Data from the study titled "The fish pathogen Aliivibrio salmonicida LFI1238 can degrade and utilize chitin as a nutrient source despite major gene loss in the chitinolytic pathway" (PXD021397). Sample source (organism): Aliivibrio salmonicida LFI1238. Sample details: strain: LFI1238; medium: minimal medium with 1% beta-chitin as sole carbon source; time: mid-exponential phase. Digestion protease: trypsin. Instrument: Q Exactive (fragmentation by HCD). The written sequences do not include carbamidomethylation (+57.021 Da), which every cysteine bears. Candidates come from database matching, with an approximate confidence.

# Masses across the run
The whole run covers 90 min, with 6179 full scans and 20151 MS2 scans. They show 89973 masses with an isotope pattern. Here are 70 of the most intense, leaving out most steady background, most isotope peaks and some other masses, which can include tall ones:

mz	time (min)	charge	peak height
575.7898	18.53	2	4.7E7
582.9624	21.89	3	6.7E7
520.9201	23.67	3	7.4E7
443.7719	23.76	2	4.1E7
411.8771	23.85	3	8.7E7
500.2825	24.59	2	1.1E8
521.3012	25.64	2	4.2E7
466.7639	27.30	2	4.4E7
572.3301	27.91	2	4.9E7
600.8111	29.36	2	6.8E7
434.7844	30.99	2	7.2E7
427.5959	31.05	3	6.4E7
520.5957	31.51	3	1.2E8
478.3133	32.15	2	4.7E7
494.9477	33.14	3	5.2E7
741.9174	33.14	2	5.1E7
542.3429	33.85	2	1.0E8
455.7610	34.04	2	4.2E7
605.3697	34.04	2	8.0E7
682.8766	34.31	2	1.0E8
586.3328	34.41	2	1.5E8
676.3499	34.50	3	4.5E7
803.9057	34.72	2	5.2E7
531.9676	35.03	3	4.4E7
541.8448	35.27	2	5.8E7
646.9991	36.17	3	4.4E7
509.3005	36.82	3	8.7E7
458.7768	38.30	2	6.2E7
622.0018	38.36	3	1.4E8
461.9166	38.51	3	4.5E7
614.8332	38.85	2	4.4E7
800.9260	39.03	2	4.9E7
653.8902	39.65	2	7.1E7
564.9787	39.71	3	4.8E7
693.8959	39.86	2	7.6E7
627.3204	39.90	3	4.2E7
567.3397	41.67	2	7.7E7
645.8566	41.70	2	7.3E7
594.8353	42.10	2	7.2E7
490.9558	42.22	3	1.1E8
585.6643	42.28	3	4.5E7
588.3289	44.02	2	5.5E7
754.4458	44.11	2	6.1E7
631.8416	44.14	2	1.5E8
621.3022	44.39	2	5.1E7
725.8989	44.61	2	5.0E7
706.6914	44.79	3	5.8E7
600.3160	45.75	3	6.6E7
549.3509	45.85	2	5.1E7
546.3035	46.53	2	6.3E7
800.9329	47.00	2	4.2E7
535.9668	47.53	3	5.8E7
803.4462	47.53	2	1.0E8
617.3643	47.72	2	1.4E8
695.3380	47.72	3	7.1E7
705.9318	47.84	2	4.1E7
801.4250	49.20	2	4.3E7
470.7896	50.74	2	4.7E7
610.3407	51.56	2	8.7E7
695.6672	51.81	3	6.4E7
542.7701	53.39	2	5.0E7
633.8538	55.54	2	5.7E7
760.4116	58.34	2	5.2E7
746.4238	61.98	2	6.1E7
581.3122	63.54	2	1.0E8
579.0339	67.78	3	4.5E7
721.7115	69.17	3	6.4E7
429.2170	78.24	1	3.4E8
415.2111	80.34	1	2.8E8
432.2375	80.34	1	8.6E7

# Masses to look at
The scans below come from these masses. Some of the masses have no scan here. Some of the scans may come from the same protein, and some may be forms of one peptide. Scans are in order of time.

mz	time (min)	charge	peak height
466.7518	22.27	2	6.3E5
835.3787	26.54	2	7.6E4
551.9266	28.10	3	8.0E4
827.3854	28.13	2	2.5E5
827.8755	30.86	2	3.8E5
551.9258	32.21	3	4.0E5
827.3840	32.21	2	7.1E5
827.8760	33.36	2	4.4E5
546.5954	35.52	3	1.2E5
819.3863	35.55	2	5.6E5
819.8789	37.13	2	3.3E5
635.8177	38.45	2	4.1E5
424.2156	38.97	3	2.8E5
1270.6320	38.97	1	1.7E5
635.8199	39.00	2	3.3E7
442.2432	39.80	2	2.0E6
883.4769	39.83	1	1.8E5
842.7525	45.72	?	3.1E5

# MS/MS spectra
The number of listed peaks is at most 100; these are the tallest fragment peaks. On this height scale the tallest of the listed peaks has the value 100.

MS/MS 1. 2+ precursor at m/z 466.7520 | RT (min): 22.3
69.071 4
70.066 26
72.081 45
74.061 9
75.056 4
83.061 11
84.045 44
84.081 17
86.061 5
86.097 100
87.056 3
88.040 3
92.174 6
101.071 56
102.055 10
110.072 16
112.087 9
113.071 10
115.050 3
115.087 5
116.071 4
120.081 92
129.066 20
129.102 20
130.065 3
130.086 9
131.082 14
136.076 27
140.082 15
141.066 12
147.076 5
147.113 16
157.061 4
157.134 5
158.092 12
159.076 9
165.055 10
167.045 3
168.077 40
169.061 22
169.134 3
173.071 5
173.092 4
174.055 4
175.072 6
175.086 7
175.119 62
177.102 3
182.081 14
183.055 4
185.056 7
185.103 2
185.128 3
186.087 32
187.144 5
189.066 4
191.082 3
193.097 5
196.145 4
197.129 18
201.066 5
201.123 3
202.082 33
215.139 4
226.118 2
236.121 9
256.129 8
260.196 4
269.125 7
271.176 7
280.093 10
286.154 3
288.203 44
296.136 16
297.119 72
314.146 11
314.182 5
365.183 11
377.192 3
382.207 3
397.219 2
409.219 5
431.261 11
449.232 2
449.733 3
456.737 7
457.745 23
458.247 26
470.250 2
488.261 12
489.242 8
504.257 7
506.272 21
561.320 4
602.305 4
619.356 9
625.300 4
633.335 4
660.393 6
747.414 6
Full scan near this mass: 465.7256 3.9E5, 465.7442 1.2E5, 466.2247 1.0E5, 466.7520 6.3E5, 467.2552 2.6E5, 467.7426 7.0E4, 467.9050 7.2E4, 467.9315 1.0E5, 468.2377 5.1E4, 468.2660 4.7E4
Candidate peptides: {"QGQIW(diox)IR": "90%"}
Source protein: Large ribosomal subunit protein uL16 (rplP, B6EPT2)
Assignments: 84.045 [imm Q-NH3], 86.097 [imm L/I], 101.071 [a1], 112.087 [imm R-NH3], 158.092 [a2], 168.077 [b2-H2O], 169.061 [b2-NH3], 175.119 [y1], 186.087 [b2], 271.176 [y2-NH3], 286.154 [a3], 288.203 [y2], 296.136 [b3-H2O], 297.119 [b3-NH3], 314.146 [b3], 409.219 [b4-H2O], 457.745 [precursor-H2O++], 458.247 [precursor-H2O++ isotope], 488.261 [y3-H2O], 489.242 [y3-NH3], 506.272 [y3], 619.356 [y4], 747.414 [y5]

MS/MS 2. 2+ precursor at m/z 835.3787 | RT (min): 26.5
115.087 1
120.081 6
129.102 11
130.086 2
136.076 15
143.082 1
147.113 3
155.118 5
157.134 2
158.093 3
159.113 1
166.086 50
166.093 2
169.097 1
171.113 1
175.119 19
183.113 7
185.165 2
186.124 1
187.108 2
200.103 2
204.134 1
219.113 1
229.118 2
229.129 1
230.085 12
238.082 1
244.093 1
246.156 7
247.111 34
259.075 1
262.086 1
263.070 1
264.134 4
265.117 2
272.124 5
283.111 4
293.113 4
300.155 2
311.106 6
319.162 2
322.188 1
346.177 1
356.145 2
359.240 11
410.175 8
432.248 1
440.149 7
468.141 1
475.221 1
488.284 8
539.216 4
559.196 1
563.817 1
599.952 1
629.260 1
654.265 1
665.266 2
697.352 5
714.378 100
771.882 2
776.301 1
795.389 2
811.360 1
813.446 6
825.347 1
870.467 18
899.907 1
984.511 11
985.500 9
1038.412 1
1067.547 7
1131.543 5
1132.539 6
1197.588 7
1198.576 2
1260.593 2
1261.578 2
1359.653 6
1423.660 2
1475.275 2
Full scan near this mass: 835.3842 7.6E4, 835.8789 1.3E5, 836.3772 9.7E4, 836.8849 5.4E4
Candidate peptides: {"VM(ox)YEM(ox)NGVPEELAR": "99%"}
Source protein: Large ribosomal subunit protein uL16 (rplP, B6EPT2)
Assignments: 136.076 [imm Y], 158.093 [y1-NH3], 175.119 [y1], 183.113 [b2-CH4SO], 219.113 [a2], 229.129 [y2-NH3], 246.156 [y2], 247.111 [b2], 262.086 [internal-M(ox)N], 265.117 [internal-YE-CO], 283.111 [internal-M(ox)Y-CO], 293.113 [internal-YE], 311.106 [internal-M(ox)Y], 346.177 [b3-CH4SO], 356.145 [internal-PEE], 359.240 [y3], 410.175 [b3], 440.149 [internal-M(ox)YE], 475.221 [b4-CH4SO], 488.284 [y4], 539.216 [b4], 697.352 [y6-NH3], 714.378 [y6], 813.446 [y7], 870.467 [y8], 984.511 [y9], 1067.547 [y10-CH4SO], 1131.543 [y10], 1132.539 [y10 isotope], 1260.593 [y11], 1359.653 [y12-CH4SO], 1423.660 [y12]

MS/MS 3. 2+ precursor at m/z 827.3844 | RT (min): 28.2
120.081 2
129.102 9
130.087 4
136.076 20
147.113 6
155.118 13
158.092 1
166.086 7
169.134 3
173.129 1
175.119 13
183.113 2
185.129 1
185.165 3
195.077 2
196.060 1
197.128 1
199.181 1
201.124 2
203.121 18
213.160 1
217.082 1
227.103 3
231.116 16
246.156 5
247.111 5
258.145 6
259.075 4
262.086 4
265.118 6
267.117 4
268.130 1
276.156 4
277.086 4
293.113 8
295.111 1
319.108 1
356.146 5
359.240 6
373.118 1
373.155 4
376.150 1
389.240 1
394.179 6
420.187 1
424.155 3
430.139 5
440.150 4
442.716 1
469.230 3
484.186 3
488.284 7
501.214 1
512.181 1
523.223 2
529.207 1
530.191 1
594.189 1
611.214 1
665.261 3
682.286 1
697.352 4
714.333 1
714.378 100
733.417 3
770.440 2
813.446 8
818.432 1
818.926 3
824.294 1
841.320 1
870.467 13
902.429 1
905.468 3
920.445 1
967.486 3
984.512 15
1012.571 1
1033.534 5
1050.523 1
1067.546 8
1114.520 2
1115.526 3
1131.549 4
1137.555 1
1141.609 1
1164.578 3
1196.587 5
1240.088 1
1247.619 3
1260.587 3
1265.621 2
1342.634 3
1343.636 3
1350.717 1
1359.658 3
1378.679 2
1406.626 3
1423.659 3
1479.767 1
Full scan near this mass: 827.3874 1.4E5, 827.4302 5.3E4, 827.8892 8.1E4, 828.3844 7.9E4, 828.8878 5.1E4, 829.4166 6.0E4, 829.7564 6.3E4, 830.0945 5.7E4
Relative to scan 2, this peptide measures about 15.99 Da lighter. The peaks in common include scan 2's y4, y6, y7, y8, y9, y10, y11 and y12. Moved by the same mass: scan 2's b2 to 231.116, b3 to 394.179, b4 to 523.223.
Candidate peptides: {"VMYEM(ox)NGVPEELAR": "99%"}
Source protein: Large ribosomal subunit protein uL16 (rplP, B6EPT2)
Assignments: 136.076 [imm Y], 158.092 [y1-NH3], 169.134 [internal-VP-CO], 175.119 [y1], 185.129 [internal-LA], 197.128 [internal-VP], 203.121 [a2], 227.103 [internal-PE], 231.116 [b2], 246.156 [y2], 259.075 [internal-EM(ox)-H2O], 262.086 [internal-M(ox)N], 265.118 [internal-YE-CO], 267.117 [internal-MY-CO], 277.086 [internal-EM(ox)], 293.113 [internal-YE], 295.111 [internal-MY], 319.108 [internal-M(ox)NG], 356.146 [internal-PEE], 359.240 [y3], 394.179 [b3], 424.155 [internal-MYE], 440.150 [internal-YEM(ox)], 469.230 [internal-PEEL], 488.284 [y4], 523.223 [b4], 697.352 [y6-NH3], 714.378 [y6], 813.446 [y7], 824.294 [b7-NH3], 841.320 [b7], 870.467 [y8], 967.486 [y9-NH3], 984.512 [y9], 1067.546 [y10-CH4SO], 1114.520 [y10-NH3], 1115.526 [y10-NH3 isotope], 1131.549 [y10], 1196.587 [y11-CH4SO], 1260.587 [y11], 1359.658 [y12-CH4SO], 1406.626 [y12-NH3], 1423.659 [y12]

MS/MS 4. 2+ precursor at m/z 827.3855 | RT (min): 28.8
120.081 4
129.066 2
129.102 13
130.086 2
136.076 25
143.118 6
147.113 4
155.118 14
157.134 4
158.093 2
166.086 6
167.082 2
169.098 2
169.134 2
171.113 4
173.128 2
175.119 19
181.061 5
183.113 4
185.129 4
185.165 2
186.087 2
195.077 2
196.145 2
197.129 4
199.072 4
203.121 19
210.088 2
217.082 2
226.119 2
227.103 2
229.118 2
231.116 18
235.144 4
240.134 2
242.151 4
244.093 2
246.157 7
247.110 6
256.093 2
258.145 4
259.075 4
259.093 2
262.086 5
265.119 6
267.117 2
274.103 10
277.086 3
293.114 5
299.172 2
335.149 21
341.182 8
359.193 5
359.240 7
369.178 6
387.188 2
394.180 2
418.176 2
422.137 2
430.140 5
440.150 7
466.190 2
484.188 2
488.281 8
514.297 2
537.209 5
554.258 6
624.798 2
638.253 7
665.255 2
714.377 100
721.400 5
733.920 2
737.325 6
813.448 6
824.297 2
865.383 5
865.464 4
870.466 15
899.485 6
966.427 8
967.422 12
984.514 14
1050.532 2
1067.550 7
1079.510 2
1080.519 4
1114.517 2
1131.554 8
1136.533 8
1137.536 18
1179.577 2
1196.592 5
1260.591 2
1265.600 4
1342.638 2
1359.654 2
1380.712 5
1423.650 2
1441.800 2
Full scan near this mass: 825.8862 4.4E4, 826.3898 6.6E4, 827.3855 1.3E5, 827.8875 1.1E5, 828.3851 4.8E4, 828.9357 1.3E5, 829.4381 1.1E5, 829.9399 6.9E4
Same precursor as scan 3. Recurring here: scan 3's y4, y6, y7, y8, y9, y10, y11 and y12.
Candidate peptides: {"VMYEM(ox)NGVPEELAR": "99%"}
Source protein: Large ribosomal subunit protein uL16 (rplP, B6EPT2)
Assignments: 136.076 [imm Y], 157.134 [internal-LA-CO], 158.093 [y1-NH3], 169.134 [internal-VP-CO], 175.119 [y1], 185.129 [internal-LA], 197.129 [internal-VP], 203.121 [a2], 227.103 [internal-PE], 231.116 [b2], 246.157 [y2], 259.075 [internal-EM(ox)-H2O], 259.093 [internal-EE], 262.086 [internal-M(ox)N], 265.119 [internal-YE-CO], 277.086 [internal-EM(ox)], 293.114 [internal-YE], 359.240 [y3], 394.180 [b3], 418.176 [internal-M(ox)NGV], 422.137 [internal-YEM(ox)-H2O], 440.150 [internal-YEM(ox)], 488.281 [y4], 714.377 [y6], 813.448 [y7], 824.297 [b7-NH3], 870.466 [y8], 984.514 [y9], 1067.550 [y10-CH4SO], 1114.517 [y10-NH3], 1131.554 [y10], 1196.592 [y11-CH4SO], 1260.591 [y11], 1359.654 [y12-CH4SO], 1423.650 [y12]
Likely also present: ESGLQGLTQVTSDCR (2+), giving 217.082 [b2], 274.103 [b3], 335.149 [y2], 387.188 [b4], 537.209 [y4], 638.253 [y5], 737.325 [y6], 865.383 [y7], 966.427 [y8], 1079.510 [y9], 1136.533 [y10]

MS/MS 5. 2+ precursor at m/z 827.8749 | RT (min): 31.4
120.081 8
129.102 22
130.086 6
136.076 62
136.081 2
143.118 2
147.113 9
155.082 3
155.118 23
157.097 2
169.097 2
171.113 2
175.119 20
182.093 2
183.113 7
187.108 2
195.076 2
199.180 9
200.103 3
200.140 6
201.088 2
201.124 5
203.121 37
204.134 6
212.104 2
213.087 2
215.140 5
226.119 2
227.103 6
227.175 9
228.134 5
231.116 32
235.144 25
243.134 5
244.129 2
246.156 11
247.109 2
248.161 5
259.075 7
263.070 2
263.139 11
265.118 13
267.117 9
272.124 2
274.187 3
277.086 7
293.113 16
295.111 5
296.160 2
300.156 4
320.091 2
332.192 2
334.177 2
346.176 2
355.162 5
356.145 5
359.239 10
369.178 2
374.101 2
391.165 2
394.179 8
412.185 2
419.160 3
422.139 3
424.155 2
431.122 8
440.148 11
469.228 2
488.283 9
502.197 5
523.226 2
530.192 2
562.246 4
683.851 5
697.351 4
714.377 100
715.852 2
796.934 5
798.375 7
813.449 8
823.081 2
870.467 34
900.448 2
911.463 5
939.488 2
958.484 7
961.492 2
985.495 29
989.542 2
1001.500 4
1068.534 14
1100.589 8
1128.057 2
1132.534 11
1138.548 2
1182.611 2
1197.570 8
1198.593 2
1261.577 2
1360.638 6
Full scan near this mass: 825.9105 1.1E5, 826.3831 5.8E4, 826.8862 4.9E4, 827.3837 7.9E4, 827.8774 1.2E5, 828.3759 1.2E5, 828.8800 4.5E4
Compared with scan 4, this peptide measures about 0.98 Da heavier. Recurring here: that scan's b3, y1, y2, y3, y4, y6, y7 and y8. Shifted by that mass: that scan's y9 to 985.495, y10 to 1132.534, y11 to 1261.577.
Candidate peptides: {"VMYEM(ox)N(deam)GVPEELAR": "99%"}
Source protein: Large ribosomal subunit protein uL16 (rplP, B6EPT2)
Assignments: 129.102 [internal-GV-CO], 136.076 [imm Y], 157.097 [internal-GV], 175.119 [y1], 203.121 [a2], 215.140 [internal-EL-CO], 227.103 [internal-PE], 231.116 [b2], 243.134 [internal-EL], 246.156 [y2], 259.075 [internal-EM(ox)-H2O], 263.070 [internal-M(ox)N(deam)], 265.118 [internal-YE-CO], 267.117 [internal-MY-CO], 272.124 [internal-N(deam)GV], 277.086 [internal-EM(ox)], 293.113 [internal-YE], 295.111 [internal-MY], 320.091 [internal-M(ox)N(deam)G], 356.145 [internal-PEE], 359.239 [y3], 369.178 [internal-N(deam)GVP], 394.179 [b3], 419.160 [internal-M(ox)N(deam)GV], 422.139 [internal-YEM(ox)-H2O], 424.155 [internal-MYE], 440.148 [internal-YEM(ox)], 469.228 [internal-PEEL], 488.283 [y4], 523.226 [b4], 697.351 [y6-NH3], 714.377 [y6], 813.449 [y7], 870.467 [y8], 985.495 [y9], 1068.534 [y10-CH4SO], 1132.534 [y10], 1197.570 [y11-CH4SO], 1261.577 [y11], 1360.638 [y12-CH4SO]

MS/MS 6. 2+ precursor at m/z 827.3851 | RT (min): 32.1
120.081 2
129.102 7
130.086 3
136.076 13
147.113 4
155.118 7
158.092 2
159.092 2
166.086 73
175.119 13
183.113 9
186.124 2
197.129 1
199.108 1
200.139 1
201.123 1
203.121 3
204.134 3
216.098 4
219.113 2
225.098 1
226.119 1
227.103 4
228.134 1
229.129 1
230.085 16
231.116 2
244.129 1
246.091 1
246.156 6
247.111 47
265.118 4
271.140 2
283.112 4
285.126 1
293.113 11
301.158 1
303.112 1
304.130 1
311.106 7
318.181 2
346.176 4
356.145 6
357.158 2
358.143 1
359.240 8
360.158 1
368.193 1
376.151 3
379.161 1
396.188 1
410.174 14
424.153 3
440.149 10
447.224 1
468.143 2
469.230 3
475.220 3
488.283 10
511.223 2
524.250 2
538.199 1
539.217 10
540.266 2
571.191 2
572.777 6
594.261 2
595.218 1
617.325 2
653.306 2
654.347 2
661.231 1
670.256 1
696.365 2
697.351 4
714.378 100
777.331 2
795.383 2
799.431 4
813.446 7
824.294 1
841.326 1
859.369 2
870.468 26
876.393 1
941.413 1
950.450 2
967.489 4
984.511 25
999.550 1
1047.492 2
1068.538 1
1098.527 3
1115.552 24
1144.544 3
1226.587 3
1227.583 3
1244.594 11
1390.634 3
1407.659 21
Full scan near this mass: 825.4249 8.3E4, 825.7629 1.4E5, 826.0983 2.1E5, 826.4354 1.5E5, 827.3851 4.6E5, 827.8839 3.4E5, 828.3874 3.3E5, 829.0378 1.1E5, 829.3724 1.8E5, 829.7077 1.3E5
The same precursor as scan 4, but 3 min later. A modification may sit on another residue here, which would move the fragments between the two sites. Recurring here: scan 4's y1, y2, y3, y4, y6, y7, y8 and y9.
Candidate peptides: {"VM(ox)YEMNGVPEELAR": "99%"}
Source protein: Large ribosomal subunit protein uL16 (rplP, B6EPT2)
Assignments: 136.076 [imm Y], 158.092 [y1-NH3], 175.119 [y1], 183.113 [b2-CH4SO], 197.129 [internal-VP], 199.108 [internal-PE-CO], 219.113 [a2], 227.103 [internal-PE], 229.129 [y2-NH3], 246.091 [internal-MN], 246.156 [y2], 247.111 [b2], 265.118 [internal-YE-CO], 271.140 [internal-NGV], 283.112 [internal-M(ox)Y-CO], 293.113 [internal-YE], 303.112 [internal-MNG], 311.106 [internal-M(ox)Y], 346.176 [b3-CH4SO], 356.145 [internal-PEE], 359.240 [y3], 368.193 [internal-NGVP], 410.174 [b3], 424.153 [internal-YEM], 440.149 [internal-M(ox)YE], 469.230 [internal-PEEL], 475.220 [b4-CH4SO], 488.283 [y4], 511.223 [a4], 538.199 [internal-YEMN], 539.217 [b4], 540.266 [internal-PEELA], 571.191 [internal-M(ox)YEM], 617.325 [y5], 670.256 [b5], 696.365 [y6-H2O], 697.351 [y6-NH3], 714.378 [y6], 795.383 [precursor-CH4SO++], 813.446 [y7], 824.294 [b7-NH3], 841.326 [b7], 870.468 [y8], 876.393 [b8-CH4SO], 967.489 [y9-NH3], 984.511 [y9], 1098.527 [y10-NH3], 1115.552 [y10], 1226.587 [y11-H2O], 1227.583 [y11-H2O isotope], 1244.594 [y11], 1390.634 [y12-NH3], 1407.659 [y12]

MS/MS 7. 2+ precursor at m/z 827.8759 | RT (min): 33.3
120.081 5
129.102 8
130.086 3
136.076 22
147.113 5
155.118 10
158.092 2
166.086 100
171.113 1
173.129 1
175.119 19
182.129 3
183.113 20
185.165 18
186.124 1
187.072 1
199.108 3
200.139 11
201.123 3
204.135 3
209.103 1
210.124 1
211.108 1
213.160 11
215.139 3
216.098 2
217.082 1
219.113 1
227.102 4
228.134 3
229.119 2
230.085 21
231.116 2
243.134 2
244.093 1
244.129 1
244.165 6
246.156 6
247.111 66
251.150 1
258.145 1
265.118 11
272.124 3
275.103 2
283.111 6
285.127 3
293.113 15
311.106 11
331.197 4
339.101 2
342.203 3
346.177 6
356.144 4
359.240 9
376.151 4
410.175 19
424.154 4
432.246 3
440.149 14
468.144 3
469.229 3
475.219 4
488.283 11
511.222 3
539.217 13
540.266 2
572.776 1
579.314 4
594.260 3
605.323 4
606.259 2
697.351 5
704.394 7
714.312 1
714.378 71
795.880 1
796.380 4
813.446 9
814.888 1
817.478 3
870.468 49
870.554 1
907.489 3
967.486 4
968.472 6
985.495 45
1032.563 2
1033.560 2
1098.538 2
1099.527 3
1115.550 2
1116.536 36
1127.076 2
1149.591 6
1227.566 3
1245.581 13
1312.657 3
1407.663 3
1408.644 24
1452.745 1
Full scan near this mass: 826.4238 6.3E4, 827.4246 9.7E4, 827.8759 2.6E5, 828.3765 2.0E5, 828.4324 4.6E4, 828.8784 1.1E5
Same precursor as scan 5, but 2 min later. A modification may sit on another residue here, which would move the fragments between the two sites. The peaks in common include scan 5's y1, y2, y3, y4, y6, y7, y8 and y9.
Candidate peptides: {"VM(ox)YEMN(deam)GVPEELAR": "99%"}
Source protein: Large ribosomal subunit protein uL16 (rplP, B6EPT2)
Assignments: 136.076 [imm Y], 158.092 [y1-NH3], 175.119 [y1], 183.113 [b2-CH4SO], 199.108 [internal-PE-CO], 215.139 [internal-EL-CO], 219.113 [a2], 227.102 [internal-PE], 243.134 [internal-EL], 246.156 [y2], 247.111 [b2], 265.118 [internal-YE-CO], 272.124 [internal-N(deam)GV], 275.103 [internal-YE-H2O], 283.111 [internal-M(ox)Y-CO], 293.113 [internal-YE], 311.106 [internal-M(ox)Y], 346.177 [b3-CH4SO], 356.144 [internal-PEE], 359.240 [y3], 410.175 [b3], 424.154 [internal-YEM], 440.149 [internal-M(ox)YE], 469.229 [internal-PEEL], 475.219 [b4-CH4SO], 488.283 [y4], 511.222 [a4], 539.217 [b4], 540.266 [internal-PEELA], 606.259 [b5-CH4SO], 697.351 [y6-NH3], 714.378 [y6], 795.880 [precursor-CH4SO++], 813.446 [y7], 870.468 [y8], 967.486 [y9-H2O], 968.472 [y9-NH3], 985.495 [y9], 1116.536 [y10], 1227.566 [y11-H2O], 1245.581 [y11], 1408.644 [y12]

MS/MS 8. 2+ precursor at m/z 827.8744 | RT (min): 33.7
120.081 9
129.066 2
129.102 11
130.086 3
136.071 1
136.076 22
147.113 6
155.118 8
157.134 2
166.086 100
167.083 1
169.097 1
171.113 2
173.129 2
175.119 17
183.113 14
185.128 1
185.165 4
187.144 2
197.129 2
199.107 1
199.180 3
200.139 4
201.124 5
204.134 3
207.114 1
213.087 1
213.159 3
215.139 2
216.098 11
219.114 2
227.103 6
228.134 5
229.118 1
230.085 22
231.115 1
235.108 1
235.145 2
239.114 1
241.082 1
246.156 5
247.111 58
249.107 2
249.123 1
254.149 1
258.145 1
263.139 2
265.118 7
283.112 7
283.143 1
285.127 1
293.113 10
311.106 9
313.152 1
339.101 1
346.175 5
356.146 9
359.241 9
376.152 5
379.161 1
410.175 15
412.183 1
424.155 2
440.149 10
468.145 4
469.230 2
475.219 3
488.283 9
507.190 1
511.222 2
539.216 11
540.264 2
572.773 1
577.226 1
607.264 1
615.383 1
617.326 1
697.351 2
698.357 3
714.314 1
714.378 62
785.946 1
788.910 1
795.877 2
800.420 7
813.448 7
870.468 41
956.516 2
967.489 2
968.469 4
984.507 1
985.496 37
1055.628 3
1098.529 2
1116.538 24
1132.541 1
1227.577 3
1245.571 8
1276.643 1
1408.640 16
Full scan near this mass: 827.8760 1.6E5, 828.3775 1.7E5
Same precursor as scan 5, but 2 min later. A modification may sit on another residue here, which would move the fragments between the two sites. Recurring here: that scan's y1, y2, y3, y4, y6, y7, y8 and y9.
Candidate peptides: {"VM(ox)YEMN(deam)GVPEELAR": "99%"}
Source protein: Large ribosomal subunit protein uL16 (rplP, B6EPT2)
Assignments: 136.076 [imm Y], 157.134 [internal-LA-CO], 175.119 [y1], 183.113 [b2-CH4SO], 185.128 [internal-LA], 197.129 [internal-VP], 199.107 [internal-PE-CO], 219.114 [a2], 227.103 [internal-PE], 246.156 [y2], 247.111 [b2], 254.149 [internal-GVP], 265.118 [internal-YE-CO], 283.112 [internal-M(ox)Y-CO], 293.113 [internal-YE], 311.106 [internal-M(ox)Y], 346.175 [b3-CH4SO], 356.146 [internal-PEE], 359.241 [y3], 410.175 [b3], 424.155 [internal-YEM], 440.149 [internal-M(ox)YE], 469.230 [internal-PEEL], 475.219 [b4-CH4SO], 488.283 [y4], 511.222 [a4], 539.216 [b4], 540.264 [internal-PEELA], 617.326 [y5], 697.351 [y6-NH3], 714.378 [y6], 795.877 [precursor-CH4SO++], 813.448 [y7], 870.468 [y8], 967.489 [y9-H2O], 968.469 [y9-NH3], 985.496 [y9], 1098.529 [y10-H2O], 1116.538 [y10], 1227.577 [y11-H2O], 1245.571 [y11], 1408.640 [y12]

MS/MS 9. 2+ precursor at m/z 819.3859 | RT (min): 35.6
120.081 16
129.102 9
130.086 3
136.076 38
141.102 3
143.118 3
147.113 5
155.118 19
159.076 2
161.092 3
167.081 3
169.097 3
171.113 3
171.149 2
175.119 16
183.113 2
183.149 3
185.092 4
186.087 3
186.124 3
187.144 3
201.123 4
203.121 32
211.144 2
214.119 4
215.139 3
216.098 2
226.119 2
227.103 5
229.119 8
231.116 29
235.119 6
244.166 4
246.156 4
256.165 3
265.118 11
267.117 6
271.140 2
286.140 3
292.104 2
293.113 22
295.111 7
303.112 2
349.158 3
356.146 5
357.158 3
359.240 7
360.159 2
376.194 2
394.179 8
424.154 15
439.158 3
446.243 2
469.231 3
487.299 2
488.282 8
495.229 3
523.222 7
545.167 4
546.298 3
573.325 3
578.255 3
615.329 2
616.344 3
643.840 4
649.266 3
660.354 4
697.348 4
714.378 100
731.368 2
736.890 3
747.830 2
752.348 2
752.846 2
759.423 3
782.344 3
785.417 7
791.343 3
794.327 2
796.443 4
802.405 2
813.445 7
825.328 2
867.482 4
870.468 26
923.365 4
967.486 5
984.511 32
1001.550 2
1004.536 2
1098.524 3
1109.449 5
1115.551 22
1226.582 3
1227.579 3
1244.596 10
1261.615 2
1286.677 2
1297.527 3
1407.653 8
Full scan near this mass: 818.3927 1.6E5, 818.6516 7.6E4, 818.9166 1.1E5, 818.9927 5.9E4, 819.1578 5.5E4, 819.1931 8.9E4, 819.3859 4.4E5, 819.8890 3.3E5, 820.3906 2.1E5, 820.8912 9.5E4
Against scan 3, the neutral mass is about 16.00 Da lighter. Shared peaks include scan 3's y1, y2, y3, y4, y6, y7, y8 and y9. Shifted by that mass: scan 3's b7 to 825.328, y10 to 1115.551, y11 to 1244.596, y12 to 1407.653.
Candidate peptides: {"VMYEMNGVPEELAR": "99%"}
Source protein: Large ribosomal subunit protein uL16 (rplP, B6EPT2)
Assignments: 136.076 [imm Y], 175.119 [y1], 203.121 [a2], 227.103 [internal-PE], 231.116 [b2], 246.156 [y2], 265.118 [internal-YE-CO], 267.117 [internal-MY-CO], 271.140 [internal-NGV], 293.113 [internal-YE], 295.111 [internal-MY], 303.112 [internal-MNG], 356.146 [internal-PEE], 359.240 [y3], 394.179 [b3], 424.154 [internal-MYE], 469.231 [internal-PEEL], 488.282 [y4], 495.229 [a4], 523.222 [b4], 697.348 [y6-NH3], 714.378 [y6], 813.445 [y7], 825.328 [b7], 870.468 [y8], 967.486 [y9-NH3], 984.511 [y9], 1098.524 [y10-NH3], 1115.551 [y10], 1226.582 [y11-H2O], 1227.579 [y11-NH3], 1244.596 [y11], 1407.653 [y12]

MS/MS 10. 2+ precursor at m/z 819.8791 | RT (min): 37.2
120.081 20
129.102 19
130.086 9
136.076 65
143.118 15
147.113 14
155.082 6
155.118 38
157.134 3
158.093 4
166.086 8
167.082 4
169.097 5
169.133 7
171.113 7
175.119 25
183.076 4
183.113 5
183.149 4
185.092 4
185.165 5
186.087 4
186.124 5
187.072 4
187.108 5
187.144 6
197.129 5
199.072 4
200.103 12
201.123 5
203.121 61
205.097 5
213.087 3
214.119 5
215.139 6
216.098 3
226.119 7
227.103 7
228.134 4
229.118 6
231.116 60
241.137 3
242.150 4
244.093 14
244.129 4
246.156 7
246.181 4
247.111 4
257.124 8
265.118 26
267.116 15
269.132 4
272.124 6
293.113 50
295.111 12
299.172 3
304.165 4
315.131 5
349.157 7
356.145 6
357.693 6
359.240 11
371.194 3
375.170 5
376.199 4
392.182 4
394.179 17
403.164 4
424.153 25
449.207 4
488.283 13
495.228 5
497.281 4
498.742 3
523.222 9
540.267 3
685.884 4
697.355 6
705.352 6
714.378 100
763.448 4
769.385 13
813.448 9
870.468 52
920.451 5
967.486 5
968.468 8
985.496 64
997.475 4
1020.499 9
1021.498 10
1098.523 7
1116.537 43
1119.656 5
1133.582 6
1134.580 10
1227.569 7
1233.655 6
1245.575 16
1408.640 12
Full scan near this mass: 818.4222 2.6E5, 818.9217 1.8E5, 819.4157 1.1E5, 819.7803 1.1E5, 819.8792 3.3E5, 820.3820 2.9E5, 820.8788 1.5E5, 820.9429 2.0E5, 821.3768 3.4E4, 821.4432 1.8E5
Compared with scan 9, this peptide measures about 0.99 Da heavier. Recurring here: scan 9's b4, y1, y2, y3, y4, y6, y7 and y8. Moved by the same mass: that scan's y9 to 985.496, y10 to 1116.537, y11 to 1245.575, y12 to 1408.640.
Candidate peptides: {"VMYEMN(deam)GVPEELAR": "99%"}
Source protein: Large ribosomal subunit protein uL16 (rplP, B6EPT2)
Assignments: 136.076 [imm Y], 158.093 [y1-NH3], 169.133 [internal-VP-CO], 175.119 [y1], 197.129 [internal-VP], 203.121 [a2], 227.103 [internal-PE], 231.116 [b2], 246.156 [y2], 265.118 [internal-YE-CO], 267.116 [internal-MY-CO], 272.124 [internal-N(deam)GV], 293.113 [internal-YE], 295.111 [internal-MY], 356.145 [internal-PEE], 359.240 [y3], 394.179 [b3], 403.164 [internal-MN(deam)GV], 424.153 [internal-MYE], 488.283 [y4], 495.228 [a4], 523.222 [b4], 540.267 [internal-PEELA], 697.355 [y6-NH3], 714.378 [y6], 813.448 [y7], 870.468 [y8], 967.486 [y9-H2O], 968.468 [y9-NH3], 985.496 [y9], 1098.523 [y10-H2O], 1116.537 [y10], 1227.569 [y11-H2O], 1245.575 [y11], 1408.640 [y12]

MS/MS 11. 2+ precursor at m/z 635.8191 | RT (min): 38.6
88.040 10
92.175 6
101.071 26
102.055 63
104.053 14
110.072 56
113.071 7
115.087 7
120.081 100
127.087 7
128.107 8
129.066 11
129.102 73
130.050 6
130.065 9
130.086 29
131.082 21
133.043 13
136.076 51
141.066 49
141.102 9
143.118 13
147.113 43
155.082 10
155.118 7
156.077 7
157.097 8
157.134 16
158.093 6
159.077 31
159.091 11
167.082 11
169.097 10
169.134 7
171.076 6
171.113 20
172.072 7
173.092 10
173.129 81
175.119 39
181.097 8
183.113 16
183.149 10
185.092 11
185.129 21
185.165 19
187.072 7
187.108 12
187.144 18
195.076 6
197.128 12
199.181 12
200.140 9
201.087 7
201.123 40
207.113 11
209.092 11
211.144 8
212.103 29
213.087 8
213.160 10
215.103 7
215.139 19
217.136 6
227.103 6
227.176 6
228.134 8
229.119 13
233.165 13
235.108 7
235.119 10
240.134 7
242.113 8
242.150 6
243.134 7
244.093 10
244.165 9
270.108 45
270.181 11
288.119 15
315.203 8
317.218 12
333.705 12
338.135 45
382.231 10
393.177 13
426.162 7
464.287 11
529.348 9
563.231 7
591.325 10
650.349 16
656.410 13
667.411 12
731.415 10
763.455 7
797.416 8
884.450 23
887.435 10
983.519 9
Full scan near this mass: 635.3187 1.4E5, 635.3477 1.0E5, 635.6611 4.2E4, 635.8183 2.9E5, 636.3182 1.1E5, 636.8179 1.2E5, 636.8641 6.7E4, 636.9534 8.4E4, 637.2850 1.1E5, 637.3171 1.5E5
Candidate peptides: {"GTEVSFGEFGLK": "99%"}
Source protein: Large ribosomal subunit protein uL16 (rplP, B6EPT2)
Assignments: 102.055 [imm E], 120.081 [imm F], 129.102 [y1-H2O], 130.086 [y1-NH3], 131.082 [a2], 141.066 [b2-H2O], 147.113 [y1], 159.077 [b2], 270.108 [b3-H2O], 288.119 [b3], 317.218 [y3], 464.287 [y4], 650.349 [y6], 797.416 [y7], 884.450 [y8], 983.519 [y9]

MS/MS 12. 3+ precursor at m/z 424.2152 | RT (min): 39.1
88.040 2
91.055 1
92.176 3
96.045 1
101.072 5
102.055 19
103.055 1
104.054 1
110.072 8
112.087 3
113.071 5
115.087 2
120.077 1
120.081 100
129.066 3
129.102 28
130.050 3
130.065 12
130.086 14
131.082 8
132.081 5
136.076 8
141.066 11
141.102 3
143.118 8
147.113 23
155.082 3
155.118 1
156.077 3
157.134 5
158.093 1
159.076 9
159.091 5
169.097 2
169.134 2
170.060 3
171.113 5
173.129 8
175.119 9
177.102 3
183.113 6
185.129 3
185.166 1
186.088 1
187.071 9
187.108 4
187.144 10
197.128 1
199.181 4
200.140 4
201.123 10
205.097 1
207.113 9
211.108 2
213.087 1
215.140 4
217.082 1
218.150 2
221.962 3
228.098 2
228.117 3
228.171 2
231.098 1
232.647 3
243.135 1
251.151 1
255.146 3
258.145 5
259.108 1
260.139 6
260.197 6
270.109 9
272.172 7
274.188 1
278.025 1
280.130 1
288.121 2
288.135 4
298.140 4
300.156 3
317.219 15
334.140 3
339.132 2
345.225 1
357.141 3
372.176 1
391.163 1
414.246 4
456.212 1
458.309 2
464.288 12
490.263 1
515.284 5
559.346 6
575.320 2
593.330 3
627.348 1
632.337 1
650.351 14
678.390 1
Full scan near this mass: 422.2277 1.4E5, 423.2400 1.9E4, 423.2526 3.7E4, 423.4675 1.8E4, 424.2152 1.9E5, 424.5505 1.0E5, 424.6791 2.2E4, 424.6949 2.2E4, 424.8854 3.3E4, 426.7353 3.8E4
The same neutral mass as scan 11, at another charge and at about the same time. The peaks in common include that scan's b2, b3, y1, y3, y4 and y6.
Candidate peptides: {"GTEVSFGEFGLK": "99%"}
Source protein: Large ribosomal subunit protein uL16 (rplP, B6EPT2)
Assignments: 102.055 [imm E], 120.081 [imm F], 129.102 [y1-H2O], 130.086 [y1-NH3], 131.082 [a2], 141.066 [b2-H2O], 143.118 [internal-GL-CO], 147.113 [y1], 159.076 [b2], 169.097 [internal-VS-H2O], 171.113 [internal-GL], 177.102 [internal-FG-CO], 187.071 [internal-GE], 187.108 [internal-VS], 205.097 [internal-FG], 213.087 [internal-TE-H2O], 231.098 [internal-TE], 232.647 [y4++], 260.197 [y2], 270.109 [b3-H2O], 288.121 [b3], 317.219 [y3], 334.140 [internal-FGE], 391.163 [internal-GEFG], 456.212 [b5-H2O], 464.288 [y4], 575.320 [y5-H2O], 593.330 [y5], 632.337 [y6-H2O], 650.351 [y6]

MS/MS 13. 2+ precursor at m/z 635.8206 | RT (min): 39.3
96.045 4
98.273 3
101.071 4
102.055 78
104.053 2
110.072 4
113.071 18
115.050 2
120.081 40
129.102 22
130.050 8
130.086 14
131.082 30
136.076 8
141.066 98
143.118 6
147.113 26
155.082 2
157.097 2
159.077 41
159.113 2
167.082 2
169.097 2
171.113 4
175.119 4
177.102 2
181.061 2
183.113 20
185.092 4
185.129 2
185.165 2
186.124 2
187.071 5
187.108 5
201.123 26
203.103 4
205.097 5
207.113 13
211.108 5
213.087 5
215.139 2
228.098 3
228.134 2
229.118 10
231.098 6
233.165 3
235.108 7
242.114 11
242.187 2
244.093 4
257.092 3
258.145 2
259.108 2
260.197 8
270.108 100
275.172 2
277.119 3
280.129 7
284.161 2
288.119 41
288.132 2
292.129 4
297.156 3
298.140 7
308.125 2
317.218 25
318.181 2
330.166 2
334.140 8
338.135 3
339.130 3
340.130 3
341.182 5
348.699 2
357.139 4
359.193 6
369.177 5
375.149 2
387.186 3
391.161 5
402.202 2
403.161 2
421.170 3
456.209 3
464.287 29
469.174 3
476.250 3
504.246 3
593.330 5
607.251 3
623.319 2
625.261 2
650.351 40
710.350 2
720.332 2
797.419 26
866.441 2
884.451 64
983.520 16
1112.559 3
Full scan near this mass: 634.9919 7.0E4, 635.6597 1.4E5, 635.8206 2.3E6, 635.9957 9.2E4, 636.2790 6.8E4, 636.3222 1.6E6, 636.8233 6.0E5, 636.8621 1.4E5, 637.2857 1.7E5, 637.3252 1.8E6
The same neutral mass as scan 12, in a different charge state and at about the same time. Recurring here: scan 12's b2, b3, y1, y2, y3, y4, y5 and y6.
Candidate peptides: {"GTEVSFGEFGLK": "99%"}
Source protein: Large ribosomal subunit protein uL16 (rplP, B6EPT2)
Assignments: 102.055 [imm E], 120.081 [imm F], 129.102 [y1-H2O], 130.086 [y1-NH3], 131.082 [a2], 141.066 [b2-H2O], 143.118 [internal-GL-CO], 147.113 [y1], 159.077 [b2], 159.113 [internal-VS-CO], 169.097 [internal-VS-H2O], 171.113 [internal-GL], 177.102 [internal-FG-CO], 187.071 [internal-GE], 187.108 [internal-VS], 201.123 [internal-EV-CO], 203.103 [internal-TE-CO], 205.097 [internal-FG], 207.113 [internal-SF-CO], 211.108 [internal-EV-H2O], 213.087 [internal-TE-H2O], 229.118 [internal-EV], 231.098 [internal-TE], 235.108 [internal-SF], 242.187 [y2-H2O], 259.108 [internal-EF-H2O], 260.197 [y2], 270.108 [b3-H2O], 277.119 [internal-EF], 288.119 [b3], 292.129 [internal-SFG], 317.218 [y3], 318.181 [internal-FGL], 330.166 [internal-TEV], 334.140 [internal-FGE], 359.193 [a4], 369.177 [b4-H2O], 387.186 [b4], 391.161 [internal-GEFG], 421.170 [internal-SFGE], 456.209 [b5-H2O], 464.287 [y4], 593.330 [y5], 650.351 [y6], 797.419 [y7], 866.441 [y8-H2O], 884.451 [y8], 983.520 [y9], 1112.559 [y10]

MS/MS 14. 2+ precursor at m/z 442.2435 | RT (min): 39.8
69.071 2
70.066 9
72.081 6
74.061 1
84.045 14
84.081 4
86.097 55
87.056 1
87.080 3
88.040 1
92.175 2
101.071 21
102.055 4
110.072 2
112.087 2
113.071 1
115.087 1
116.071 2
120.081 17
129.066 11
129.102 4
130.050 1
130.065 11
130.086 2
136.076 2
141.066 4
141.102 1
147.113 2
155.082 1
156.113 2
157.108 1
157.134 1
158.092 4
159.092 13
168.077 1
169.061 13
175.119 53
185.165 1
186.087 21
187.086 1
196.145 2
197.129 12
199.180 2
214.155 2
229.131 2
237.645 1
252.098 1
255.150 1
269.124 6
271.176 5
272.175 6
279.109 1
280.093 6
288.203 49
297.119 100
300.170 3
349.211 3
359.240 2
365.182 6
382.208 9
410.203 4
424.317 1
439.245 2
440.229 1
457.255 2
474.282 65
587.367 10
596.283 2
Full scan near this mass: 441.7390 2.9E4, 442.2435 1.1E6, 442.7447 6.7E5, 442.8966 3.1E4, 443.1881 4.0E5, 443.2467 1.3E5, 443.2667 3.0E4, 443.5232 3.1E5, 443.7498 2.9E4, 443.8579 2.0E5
Candidate peptides: {"(pyro)-QGQIWIR": "99%"}
Source protein: Large ribosomal subunit protein uL16 (rplP, B6EPT2)
Assignments: 84.045 [a1], 86.097 [imm L/I], 101.071 [imm Q], 112.087 [imm R-NH3], 141.066 [a2], 157.108 [y1-H2O], 158.092 [y1-NH3], 159.092 [imm W], 169.061 [b2], 175.119 [y1], 186.087 [internal-GQ], 269.124 [a3], 271.176 [y2-NH3], 272.175 [internal-IW-CO], 279.109 [b3-H2O], 280.093 [b3-NH3], 288.203 [y2], 297.119 [b3], 300.170 [internal-IW], 382.208 [a4], 410.203 [b4], 457.255 [y3-NH3], 474.282 [y3], 587.367 [y4], 596.283 [b5]

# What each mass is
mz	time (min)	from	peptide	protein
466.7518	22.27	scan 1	QGQIW(diox)IR	rplP
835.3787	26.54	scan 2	VM(ox)YEM(ox)NGVPEELAR	rplP
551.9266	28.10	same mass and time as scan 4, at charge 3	VMYEM(ox)NGVPEELAR	rplP
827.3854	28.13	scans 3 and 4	VMYEM(ox)NGVPEELAR	rplP
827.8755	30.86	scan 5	VMYEM(ox)N(deam)GVPEELAR	rplP
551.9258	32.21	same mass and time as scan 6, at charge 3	VM(ox)YEMNGVPEELAR	rplP
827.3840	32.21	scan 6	VM(ox)YEMNGVPEELAR	rplP
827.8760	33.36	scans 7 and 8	VM(ox)YEMN(deam)GVPEELAR	rplP
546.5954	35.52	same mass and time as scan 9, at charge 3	VMYEMNGVPEELAR	rplP
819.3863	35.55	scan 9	VMYEMNGVPEELAR	rplP
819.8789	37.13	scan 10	VMYEMN(deam)GVPEELAR	rplP
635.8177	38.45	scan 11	GTEVSFGEFGLK	rplP
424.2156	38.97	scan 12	GTEVSFGEFGLK	rplP
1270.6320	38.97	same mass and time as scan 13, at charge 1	GTEVSFGEFGLK	rplP
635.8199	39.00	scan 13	GTEVSFGEFGLK	rplP
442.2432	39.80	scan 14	(pyro)-QGQIWIR	rplP
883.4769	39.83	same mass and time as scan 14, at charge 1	(pyro)-QGQIWIR	rplP
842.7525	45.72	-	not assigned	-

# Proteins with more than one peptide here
- Scans 1, 2, 3, 4, 5, 6, 7, 8, 9, 10, 11, 12, 13 and 14: 3 peptides of Large ribosomal subunit protein uL16 (rplP, B6EPT2). These scans cover residues 23-34, 60-66 and 101-114 of its 136 residues.